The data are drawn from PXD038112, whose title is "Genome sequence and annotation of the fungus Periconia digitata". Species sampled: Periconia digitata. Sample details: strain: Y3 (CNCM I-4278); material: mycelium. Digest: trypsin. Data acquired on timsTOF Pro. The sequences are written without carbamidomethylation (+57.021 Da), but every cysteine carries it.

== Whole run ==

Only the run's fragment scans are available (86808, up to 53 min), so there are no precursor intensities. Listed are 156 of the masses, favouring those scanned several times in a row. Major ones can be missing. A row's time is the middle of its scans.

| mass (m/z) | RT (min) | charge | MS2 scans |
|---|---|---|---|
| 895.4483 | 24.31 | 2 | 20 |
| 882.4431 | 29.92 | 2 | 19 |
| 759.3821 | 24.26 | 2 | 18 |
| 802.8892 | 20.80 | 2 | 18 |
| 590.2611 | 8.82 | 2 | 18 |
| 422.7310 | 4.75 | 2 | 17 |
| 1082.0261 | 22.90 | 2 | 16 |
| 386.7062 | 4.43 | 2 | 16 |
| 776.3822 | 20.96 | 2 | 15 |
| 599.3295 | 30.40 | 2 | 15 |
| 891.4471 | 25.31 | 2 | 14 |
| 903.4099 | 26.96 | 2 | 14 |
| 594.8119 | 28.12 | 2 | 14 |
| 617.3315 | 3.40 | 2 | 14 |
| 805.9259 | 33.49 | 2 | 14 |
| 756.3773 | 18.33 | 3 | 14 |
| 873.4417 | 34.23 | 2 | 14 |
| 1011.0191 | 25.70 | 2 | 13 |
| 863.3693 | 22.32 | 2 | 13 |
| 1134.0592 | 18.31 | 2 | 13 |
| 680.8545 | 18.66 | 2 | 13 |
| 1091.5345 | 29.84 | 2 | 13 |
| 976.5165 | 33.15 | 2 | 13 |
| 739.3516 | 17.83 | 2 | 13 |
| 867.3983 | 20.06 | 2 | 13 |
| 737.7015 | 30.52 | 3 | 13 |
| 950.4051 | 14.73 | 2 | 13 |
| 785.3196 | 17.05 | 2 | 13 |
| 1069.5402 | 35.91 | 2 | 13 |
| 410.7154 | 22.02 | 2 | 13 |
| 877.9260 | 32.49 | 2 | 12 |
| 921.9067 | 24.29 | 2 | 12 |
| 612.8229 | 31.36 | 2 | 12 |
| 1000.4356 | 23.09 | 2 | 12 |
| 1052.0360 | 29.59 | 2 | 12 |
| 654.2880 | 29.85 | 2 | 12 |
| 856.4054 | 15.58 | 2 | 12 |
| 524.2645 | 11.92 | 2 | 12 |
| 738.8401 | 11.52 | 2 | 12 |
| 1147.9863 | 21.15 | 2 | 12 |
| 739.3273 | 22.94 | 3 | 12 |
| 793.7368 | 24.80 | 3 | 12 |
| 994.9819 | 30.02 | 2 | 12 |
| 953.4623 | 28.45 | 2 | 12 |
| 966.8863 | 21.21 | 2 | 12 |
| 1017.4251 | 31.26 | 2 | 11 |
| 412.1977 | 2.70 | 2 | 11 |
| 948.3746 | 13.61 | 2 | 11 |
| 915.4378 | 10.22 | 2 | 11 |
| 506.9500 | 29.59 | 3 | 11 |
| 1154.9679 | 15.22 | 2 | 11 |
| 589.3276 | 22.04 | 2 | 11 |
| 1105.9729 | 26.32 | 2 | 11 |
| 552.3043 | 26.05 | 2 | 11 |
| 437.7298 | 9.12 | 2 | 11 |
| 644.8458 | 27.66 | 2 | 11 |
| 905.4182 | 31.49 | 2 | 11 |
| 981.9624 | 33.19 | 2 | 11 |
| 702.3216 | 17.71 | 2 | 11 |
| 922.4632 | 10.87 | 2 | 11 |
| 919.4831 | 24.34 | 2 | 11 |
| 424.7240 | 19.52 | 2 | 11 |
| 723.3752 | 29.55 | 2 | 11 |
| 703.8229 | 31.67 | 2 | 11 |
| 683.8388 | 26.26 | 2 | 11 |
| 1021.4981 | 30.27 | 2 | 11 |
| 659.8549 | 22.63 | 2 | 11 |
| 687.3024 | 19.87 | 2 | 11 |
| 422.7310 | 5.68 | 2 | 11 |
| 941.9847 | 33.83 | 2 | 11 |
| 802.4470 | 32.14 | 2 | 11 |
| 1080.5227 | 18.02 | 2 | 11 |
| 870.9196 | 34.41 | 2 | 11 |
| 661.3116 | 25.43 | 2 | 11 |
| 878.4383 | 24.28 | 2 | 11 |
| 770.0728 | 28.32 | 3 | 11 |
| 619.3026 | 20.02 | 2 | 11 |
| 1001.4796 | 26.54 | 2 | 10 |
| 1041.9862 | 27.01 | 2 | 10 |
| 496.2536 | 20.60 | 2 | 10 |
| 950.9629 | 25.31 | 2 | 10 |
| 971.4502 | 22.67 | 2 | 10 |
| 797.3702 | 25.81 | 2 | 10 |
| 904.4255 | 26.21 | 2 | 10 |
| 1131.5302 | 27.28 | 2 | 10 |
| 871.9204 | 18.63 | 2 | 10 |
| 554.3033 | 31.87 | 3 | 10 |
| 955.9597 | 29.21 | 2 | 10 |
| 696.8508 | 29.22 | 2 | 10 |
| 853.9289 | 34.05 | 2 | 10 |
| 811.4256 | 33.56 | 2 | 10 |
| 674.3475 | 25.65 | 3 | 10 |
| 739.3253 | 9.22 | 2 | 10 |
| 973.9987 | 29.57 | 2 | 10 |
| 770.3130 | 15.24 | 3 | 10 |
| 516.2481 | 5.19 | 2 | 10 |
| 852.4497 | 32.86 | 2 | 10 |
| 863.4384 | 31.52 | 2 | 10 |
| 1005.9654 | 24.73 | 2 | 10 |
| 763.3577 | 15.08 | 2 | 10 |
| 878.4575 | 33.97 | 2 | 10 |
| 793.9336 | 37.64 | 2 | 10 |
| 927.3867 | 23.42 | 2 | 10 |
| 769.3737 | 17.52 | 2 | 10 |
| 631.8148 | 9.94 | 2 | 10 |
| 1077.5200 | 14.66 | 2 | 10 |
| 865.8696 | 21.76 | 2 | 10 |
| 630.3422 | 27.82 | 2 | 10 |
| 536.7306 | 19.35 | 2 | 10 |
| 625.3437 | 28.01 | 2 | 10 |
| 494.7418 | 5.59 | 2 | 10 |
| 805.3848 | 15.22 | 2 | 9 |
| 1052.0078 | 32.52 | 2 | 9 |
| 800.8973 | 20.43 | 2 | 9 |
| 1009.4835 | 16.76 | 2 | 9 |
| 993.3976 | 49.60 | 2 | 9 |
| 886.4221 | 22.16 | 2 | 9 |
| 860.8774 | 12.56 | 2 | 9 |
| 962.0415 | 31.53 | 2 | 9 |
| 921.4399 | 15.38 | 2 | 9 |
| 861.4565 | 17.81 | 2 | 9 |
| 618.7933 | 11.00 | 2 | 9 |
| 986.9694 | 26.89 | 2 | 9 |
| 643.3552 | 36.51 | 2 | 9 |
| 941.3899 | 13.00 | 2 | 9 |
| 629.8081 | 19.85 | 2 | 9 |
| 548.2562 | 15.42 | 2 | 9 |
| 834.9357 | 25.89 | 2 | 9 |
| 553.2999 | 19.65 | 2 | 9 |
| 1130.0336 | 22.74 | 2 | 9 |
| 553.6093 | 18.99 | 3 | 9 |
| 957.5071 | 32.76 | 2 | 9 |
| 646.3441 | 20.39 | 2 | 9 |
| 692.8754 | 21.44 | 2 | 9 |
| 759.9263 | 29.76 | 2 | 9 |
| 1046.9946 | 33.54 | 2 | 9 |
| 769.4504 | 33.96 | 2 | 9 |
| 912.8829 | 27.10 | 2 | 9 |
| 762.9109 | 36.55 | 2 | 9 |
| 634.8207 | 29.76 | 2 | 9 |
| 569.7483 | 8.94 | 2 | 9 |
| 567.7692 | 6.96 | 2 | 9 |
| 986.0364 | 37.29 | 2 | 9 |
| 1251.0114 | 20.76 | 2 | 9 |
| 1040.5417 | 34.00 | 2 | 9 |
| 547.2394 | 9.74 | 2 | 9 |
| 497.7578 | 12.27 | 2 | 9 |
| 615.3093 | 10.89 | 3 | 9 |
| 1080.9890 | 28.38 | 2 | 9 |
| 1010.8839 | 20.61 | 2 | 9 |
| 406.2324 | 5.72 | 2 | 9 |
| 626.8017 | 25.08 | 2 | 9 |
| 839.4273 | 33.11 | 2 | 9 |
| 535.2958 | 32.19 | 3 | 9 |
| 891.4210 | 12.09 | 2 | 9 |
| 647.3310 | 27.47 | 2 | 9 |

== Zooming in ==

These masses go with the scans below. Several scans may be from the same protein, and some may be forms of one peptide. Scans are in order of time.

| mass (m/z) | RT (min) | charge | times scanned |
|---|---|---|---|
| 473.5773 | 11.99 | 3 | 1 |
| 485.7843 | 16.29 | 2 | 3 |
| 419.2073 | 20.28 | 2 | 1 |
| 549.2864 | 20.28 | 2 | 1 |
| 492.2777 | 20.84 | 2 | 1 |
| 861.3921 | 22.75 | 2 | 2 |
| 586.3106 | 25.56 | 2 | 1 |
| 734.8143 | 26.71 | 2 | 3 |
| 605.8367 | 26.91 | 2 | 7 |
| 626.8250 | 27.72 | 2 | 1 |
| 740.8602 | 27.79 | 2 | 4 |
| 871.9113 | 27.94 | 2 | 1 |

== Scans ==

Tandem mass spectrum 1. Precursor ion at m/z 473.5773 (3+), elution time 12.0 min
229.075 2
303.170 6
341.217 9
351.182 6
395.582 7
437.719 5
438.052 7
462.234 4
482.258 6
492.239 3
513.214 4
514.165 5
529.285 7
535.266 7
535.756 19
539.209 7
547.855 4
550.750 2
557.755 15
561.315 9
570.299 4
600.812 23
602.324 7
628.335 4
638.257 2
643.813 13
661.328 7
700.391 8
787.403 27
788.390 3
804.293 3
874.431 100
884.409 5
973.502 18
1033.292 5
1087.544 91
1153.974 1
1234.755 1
Fragment annotation: none made
Rank 1: none found

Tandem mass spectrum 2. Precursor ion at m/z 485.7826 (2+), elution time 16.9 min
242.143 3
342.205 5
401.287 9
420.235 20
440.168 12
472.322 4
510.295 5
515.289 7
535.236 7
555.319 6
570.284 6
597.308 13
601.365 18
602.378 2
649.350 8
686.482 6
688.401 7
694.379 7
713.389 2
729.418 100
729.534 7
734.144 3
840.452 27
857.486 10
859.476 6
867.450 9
Fragment annotation:
y_3 +LLR 401.287
y_4 +A 472.322
y_5 +E 601.365
y_6 +Q 729.418
y_7 +Q 857.486
b_5 570.284
y_7-NH3 840.452
y_7-H2O++ 420.235
Rank 1: LQQEALLR
Confidence: 0.90
Other candidates: LQQEALIR, probability 0.10
The sequence fits with Ile and with Leu.
Source protein: Beige protein homolog 1 (PDIGIT_LOCUS3146, A0A9W4XIV4)

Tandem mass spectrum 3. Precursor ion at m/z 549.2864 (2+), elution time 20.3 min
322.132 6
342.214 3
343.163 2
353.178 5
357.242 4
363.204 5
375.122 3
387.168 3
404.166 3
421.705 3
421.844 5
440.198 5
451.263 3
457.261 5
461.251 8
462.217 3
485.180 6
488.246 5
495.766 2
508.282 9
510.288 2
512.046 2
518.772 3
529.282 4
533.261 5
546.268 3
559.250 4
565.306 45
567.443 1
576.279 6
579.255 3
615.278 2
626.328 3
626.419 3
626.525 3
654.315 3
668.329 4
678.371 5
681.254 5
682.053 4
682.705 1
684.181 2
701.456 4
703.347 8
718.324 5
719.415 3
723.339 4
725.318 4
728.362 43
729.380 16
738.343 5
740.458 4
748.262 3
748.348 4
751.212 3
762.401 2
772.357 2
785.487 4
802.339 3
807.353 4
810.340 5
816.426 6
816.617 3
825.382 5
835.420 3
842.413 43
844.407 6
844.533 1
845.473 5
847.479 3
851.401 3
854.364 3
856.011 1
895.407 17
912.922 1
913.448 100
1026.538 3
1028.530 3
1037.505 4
Fragment annotation:
y_3 +IYR 451.263
y_4 +G 508.282
y_5 +G 565.306
y_6 +Y 728.362
y_7 +N 842.413
y_7++ 421.705
y_8 +A 913.448
y_9 +L 1026.538
b_5 533.261
y_7-NH3 825.382
b_4-NH3 353.178
Rank 1: ALANYGGIYR
Confidence: 0.99
Source protein: Zn-dependent exopeptidase (PDIGIT_LOCUS15727, A0A9W4UVA9)

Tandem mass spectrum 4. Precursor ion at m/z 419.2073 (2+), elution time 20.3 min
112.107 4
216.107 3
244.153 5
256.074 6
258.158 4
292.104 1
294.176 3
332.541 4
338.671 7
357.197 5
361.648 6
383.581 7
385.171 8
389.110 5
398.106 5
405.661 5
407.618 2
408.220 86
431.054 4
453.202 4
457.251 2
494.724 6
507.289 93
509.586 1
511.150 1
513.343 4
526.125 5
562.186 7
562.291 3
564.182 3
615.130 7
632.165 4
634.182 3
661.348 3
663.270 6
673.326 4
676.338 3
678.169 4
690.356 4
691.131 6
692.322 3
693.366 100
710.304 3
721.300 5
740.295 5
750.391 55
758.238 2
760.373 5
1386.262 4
Fragment annotation:
y_2 +FK 294.176
y_4 +GG 408.220
y_5 +V 507.289
y_6 +W 693.366
y_7 +G 750.391
y_6-NH3 676.338
y_6-NH3++ 338.671
Rank 1: SGWVGGFK
Confidence: 0.90
Source protein: Zn-dependent exopeptidase (PDIGIT_LOCUS15727, A0A9W4UVA9)

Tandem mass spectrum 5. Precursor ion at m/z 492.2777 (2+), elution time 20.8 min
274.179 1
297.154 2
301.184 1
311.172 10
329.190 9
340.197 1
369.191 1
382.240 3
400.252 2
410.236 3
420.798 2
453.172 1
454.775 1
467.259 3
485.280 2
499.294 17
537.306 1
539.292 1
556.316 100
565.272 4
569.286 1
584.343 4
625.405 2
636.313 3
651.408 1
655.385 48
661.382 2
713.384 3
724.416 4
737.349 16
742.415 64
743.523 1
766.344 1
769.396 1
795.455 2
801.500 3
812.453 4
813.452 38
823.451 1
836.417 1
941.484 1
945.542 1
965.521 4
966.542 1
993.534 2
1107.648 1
Fragment annotation:
y_3 +PGR 329.190
y_5 +GL 499.294
y_6 +G 556.316
y_8 +SV 742.415
y_9 +A 813.452
y_6-NH3 539.292
b_4-H2O 311.172
b_5-H2O 410.236
b_6-H2O 467.259
Rank 1: GLASVGGLPGR
Confidence: 0.99
Source protein: Zn-dependent exopeptidase (PDIGIT_LOCUS15727, A0A9W4UVA9)

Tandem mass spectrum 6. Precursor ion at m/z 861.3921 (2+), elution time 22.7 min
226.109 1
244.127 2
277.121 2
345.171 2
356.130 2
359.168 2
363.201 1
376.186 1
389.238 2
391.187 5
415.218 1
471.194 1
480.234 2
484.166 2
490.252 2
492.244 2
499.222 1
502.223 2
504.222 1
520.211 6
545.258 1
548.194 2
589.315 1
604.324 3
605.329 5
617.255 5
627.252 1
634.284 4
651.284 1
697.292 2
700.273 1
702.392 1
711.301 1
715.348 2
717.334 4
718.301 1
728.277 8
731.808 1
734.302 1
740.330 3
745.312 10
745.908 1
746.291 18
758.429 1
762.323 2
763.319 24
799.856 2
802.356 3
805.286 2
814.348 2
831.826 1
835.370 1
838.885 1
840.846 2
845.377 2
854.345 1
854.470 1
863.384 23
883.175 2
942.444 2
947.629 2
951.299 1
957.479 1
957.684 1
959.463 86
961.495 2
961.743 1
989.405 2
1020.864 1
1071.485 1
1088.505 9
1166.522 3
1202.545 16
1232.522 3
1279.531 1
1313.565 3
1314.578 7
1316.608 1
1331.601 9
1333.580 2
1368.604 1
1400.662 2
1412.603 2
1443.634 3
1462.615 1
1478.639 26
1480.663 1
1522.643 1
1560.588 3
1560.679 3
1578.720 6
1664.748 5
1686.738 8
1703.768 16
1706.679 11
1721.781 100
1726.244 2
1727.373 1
Fragment annotation:
y_3 +LEK 389.238
y_5 +NT 604.324
y_8 +PEE 959.463
y_8++ 480.234
y_9 +E 1088.505
y_10 +N 1202.545
y_11 +E 1331.601
y_12 +F 1478.639
y_14 +SV 1664.748
b_3 +GSV 244.127
b_4 +F 391.187
b_6 +EN 634.284
b_7 +E 763.319
b_9 +PE 989.405
b_11 +EN 1232.522
y_6-H2O 715.348
y_7-NH3 845.377
y_8-NH3 942.444
y_9-NH3 1071.485
y_11-H2O 1313.565
y_11-NH3 1314.578
y_13-NH3 1560.679
b_5-H2O 502.223
b_6-NH3 617.255
b_7-H2O 745.312
b_7-NH3 746.291
a_4 363.201
prec 1721.781
int VFE 376.186
Rank 1: GSVFENEPEENTLEK
Confidence: 0.99
Source protein: NUC153 domain-containing protein (PDIGIT_LOCUS15322, A0A9W4UVA1)

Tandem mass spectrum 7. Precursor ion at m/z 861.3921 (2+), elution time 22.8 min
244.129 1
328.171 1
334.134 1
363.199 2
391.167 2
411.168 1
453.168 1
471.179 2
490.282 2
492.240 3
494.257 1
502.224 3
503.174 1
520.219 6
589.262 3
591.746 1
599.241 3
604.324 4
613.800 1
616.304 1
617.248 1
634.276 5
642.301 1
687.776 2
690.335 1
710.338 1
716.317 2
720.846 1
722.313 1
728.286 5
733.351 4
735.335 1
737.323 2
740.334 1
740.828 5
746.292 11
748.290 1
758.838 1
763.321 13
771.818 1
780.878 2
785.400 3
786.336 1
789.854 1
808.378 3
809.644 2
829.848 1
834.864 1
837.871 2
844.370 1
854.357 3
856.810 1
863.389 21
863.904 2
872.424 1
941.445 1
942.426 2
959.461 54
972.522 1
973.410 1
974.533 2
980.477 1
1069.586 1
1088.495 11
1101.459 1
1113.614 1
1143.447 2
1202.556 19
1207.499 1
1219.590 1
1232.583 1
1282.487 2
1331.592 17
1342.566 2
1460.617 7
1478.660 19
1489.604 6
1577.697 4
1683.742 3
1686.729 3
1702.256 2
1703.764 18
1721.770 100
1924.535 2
Same precursor as scan 6 and at about the same time. Shared peaks include scan 6's b_6, b_7, y_5, y_8, y_9, y_10, y_11 and y_12.
Fragment annotation:
y_4 490.282
y_5 +N 604.324
y_8 +PEE 959.461
y_9 +E 1088.495
y_10 +N 1202.556
y_11 +E 1331.592
y_12 +F 1478.660
y_13 +V 1577.697
b_3 +GSV 244.129
b_6 +FEN 634.276
b_7 +E 763.321
y_8-H2O 941.445
y_8-NH3 942.426
y_12-H2O 1460.617
b_5-H2O 502.224
b_6-NH3 617.248
b_7-NH3 746.292
prec 1721.770
Rank 1: GSVFENEPEENTLEK
Confidence: 0.99
Source protein: NUC153 domain-containing protein (PDIGIT_LOCUS15322, A0A9W4UVA1)

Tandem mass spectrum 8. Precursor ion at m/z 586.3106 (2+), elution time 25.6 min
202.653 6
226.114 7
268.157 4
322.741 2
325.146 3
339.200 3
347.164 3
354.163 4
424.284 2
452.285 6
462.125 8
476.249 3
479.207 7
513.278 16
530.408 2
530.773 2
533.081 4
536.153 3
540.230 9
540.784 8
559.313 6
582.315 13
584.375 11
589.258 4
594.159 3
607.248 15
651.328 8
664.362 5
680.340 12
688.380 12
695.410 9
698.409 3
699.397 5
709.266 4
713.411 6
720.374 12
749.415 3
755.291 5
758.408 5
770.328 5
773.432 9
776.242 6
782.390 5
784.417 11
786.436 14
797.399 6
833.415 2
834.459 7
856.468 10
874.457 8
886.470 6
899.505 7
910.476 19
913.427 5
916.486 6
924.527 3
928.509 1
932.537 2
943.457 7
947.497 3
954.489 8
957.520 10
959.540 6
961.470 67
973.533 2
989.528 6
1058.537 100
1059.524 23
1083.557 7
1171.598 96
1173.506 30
Fragment annotation:
y_5 607.248
y_7 +LL 833.415
y_9 +GA 961.470
y_10 +P 1058.537
b_3 +LPG 268.157
b_4 +A 339.200
b_5 +L 452.285
b_9 910.476
y_9-H2O 943.457
a_5 424.284
int PGA 226.114
Rank 1: LPGALLETDDK
Confidence: 0.80
Source protein: Beige protein homolog 1 (PDIGIT_LOCUS3146, A0A9W4XIV4), if the peptide is right

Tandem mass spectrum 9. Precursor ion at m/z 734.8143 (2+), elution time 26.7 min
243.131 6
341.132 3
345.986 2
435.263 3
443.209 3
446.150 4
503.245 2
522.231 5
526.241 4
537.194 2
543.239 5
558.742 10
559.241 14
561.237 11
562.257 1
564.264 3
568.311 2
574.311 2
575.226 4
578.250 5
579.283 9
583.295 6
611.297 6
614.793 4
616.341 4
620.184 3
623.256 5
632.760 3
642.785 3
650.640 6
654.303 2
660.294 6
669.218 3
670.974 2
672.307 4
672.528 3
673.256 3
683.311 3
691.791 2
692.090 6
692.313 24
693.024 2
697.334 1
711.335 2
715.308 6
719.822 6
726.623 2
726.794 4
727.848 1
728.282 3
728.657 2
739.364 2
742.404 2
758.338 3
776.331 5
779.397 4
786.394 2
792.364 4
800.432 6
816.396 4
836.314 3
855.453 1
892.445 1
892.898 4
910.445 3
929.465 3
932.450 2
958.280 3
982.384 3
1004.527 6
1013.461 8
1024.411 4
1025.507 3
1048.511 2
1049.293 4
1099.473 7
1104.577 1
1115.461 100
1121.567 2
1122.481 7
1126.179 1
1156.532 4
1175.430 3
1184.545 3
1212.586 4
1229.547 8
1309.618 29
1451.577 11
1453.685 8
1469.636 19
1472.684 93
Fragment annotation: none made
Rank 1: unidentified

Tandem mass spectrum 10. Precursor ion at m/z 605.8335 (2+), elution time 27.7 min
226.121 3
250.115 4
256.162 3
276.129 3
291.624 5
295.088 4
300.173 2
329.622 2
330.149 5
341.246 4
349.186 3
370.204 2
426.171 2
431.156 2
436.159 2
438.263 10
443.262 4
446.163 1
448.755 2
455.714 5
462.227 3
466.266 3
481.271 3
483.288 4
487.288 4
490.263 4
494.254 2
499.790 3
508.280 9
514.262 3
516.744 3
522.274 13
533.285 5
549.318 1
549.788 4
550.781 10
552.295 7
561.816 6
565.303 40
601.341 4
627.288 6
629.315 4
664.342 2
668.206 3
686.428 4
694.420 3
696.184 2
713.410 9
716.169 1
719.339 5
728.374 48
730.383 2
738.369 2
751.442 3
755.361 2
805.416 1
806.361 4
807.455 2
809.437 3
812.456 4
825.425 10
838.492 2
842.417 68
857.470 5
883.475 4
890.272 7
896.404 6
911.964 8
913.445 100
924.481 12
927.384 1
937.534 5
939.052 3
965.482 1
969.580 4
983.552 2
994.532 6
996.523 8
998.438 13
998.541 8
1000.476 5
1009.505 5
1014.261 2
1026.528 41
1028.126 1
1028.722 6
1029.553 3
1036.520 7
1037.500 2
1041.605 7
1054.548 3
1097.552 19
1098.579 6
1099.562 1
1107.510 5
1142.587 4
Compared with scan 3, this peptide measures about 113.09 Da heavier. The peaks in common include scan 3's y_4, y_5, y_6, y_7, y_8 and y_9.
Fragment annotation:
y_4 508.280
y_5 +G 565.303
y_6 +Y 728.374
y_7 +N 842.417
y_8 +A 913.445
y_9 +L 1026.528
y_10 +A 1097.552
b_5 483.288
b_10 1036.520
y_8-NH3 896.404
y_9-NH3 1009.505
b_5-NH3 466.266
b_6-NH3 629.315
int ALA 256.162
int ALAN 370.204
int LANY 462.227
Rank 1: IALANYGGIYR
Confidence: 0.99
Source protein: Zn-dependent exopeptidase (PDIGIT_LOCUS15727, A0A9W4UVA9)

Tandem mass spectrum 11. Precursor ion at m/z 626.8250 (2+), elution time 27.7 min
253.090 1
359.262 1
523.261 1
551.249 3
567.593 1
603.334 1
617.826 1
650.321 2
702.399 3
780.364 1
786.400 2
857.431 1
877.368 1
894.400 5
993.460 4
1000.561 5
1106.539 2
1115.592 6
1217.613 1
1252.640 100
Fragment annotation:
y_3 +VLK 359.262
y_5 +ED 603.334
y_6 +V 702.399
y_9 +ANL 1000.561
y_10 +D 1115.592
b_2 +HD 253.090
b_5 +ANL 551.249
b_6 +V 650.321
b_8 +ED 894.400
b_9 +V 993.460
b_10 +L 1106.539
b_8-NH3 877.368
a_5 523.261
prec-H2O++ 617.826
prec 1252.640
Rank 1: HDANLVEDVLK
Confidence: 0.99
Source protein: Zn-dependent exopeptidase (PDIGIT_LOCUS15727, A0A9W4UVA9)

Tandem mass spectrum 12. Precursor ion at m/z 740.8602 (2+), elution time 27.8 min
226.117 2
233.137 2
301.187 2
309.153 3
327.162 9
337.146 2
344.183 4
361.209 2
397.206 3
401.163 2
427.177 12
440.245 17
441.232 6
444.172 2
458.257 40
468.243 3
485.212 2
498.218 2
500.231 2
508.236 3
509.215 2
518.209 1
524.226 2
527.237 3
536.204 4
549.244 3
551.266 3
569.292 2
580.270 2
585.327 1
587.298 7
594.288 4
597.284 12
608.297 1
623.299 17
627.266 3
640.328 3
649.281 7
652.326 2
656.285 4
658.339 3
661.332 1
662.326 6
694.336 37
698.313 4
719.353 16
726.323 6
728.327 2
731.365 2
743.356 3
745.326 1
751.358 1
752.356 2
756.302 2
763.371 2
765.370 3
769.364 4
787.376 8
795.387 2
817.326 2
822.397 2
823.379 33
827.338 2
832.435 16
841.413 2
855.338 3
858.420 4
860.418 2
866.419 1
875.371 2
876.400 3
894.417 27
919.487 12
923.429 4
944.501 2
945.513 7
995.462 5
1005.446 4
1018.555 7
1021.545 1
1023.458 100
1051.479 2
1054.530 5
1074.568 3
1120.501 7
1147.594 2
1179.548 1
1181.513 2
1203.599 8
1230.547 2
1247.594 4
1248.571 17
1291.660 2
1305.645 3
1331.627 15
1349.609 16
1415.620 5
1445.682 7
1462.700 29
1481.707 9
Fragment annotation:
y_5 549.244
y_6 +I 662.326
y_7 +G 719.353
y_8 +I 832.435
y_9 +L 945.513
y_10 +E 1074.568
y_11 +E 1203.599
b_4 536.204
b_5 +L 649.281
b_6-NH3 745.326
Rank 1: YNEELIGITEDGK
Confidence: 0.90
Source protein: AB hydrolase-1 domain-containing protein (PDIGIT_LOCUS7541, A0A9W4UGJ0)

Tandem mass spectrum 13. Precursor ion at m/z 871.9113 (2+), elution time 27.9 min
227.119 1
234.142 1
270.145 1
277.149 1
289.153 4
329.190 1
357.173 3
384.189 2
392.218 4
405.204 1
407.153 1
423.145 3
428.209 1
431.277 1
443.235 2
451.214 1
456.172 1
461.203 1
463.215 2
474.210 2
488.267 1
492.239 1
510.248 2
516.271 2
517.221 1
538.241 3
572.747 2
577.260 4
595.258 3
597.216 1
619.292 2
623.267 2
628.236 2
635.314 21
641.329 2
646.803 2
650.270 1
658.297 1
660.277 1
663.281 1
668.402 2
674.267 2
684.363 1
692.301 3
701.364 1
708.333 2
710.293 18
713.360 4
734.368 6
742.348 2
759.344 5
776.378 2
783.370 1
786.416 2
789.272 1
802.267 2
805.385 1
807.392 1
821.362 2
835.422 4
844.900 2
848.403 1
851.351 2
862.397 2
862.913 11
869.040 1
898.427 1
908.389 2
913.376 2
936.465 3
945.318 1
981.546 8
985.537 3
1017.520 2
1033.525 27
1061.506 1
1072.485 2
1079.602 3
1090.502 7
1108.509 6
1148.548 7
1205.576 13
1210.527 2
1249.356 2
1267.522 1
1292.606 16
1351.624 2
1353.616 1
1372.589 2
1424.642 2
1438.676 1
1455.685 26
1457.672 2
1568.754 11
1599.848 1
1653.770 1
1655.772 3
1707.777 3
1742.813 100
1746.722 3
Fragment annotation:
y_2 +SK 234.142
y_4 +AS 392.218
y_6 +GW 635.314
y_7 +V 734.368
y_8 +T 835.422
y_9 +T 936.465
y_10 +P 1033.525
y_11 +D 1148.548
y_12 +G 1205.576
y_13 +S 1292.606
y_13++ 646.803
y_14 +Y 1455.685
y_15 +L 1568.754
y_16 +S 1655.772
b_4 451.214
b_5 +S 538.241
b_6 +G 595.258
b_7 +D 710.293
b_9 +PT 908.389
b_11 +TV 1108.509
b_13 +GW 1351.624
y_15-NH3++ 776.378
b_3-H2O 270.145
b_6-H2O 577.260
b_11-H2O 1090.502
a_5 510.248
prec-H2O++ 862.913
prec 1742.813
int YSGD 423.145
Rank 1: SSLYSGDPTTVGWASSK
Confidence: 0.99
Source protein: Zn-dependent exopeptidase (PDIGIT_LOCUS15727, A0A9W4UVA9)

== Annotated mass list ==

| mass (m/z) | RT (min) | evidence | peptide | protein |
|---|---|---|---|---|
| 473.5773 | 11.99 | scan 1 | unknown | - |
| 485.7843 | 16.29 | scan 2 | LQQEALLR | Beige protein homolog 1 (A0A9W4XIV4) |
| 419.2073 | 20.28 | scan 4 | SGWVGGFK | Zn-dependent exopeptidase (A0A9W4UVA9) |
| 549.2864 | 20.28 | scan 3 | ALANYGGIYR | Zn-dependent exopeptidase (A0A9W4UVA9) |
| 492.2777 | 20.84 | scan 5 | GLASVGGLPGR | Zn-dependent exopeptidase (A0A9W4UVA9) |
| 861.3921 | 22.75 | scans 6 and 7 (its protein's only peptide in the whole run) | GSVFENEPEENTLEK | NUC153 domain-containing protein (A0A9W4UVA1) (rests on one peptide) |
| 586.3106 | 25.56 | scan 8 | LPGALLETDDK (uncertain) | Beige protein homolog 1 (A0A9W4XIV4), if the peptide is right |
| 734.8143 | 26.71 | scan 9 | unknown | - |
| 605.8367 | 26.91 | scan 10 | IALANYGGIYR | Zn-dependent exopeptidase (A0A9W4UVA9) |
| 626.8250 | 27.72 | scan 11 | HDANLVEDVLK | Zn-dependent exopeptidase (A0A9W4UVA9) |
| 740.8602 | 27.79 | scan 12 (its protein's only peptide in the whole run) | YNEELIGITEDGK | AB hydrolase-1 domain-containing protein (A0A9W4UGJ0) (rests on one peptide) |
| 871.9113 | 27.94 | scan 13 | SSLYSGDPTTVGWASSK | Zn-dependent exopeptidase (A0A9W4UVA9) |

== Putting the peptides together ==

- Scans 3, 4, 5, 10, 11 and 13: 6 peptides of Zn-dependent exopeptidase (PDIGIT_LOCUS15727, A0A9W4UVA9). These scans cover residues 129-139, 191-201, 256-272, 316-323 and 664-674 of its 733 residues.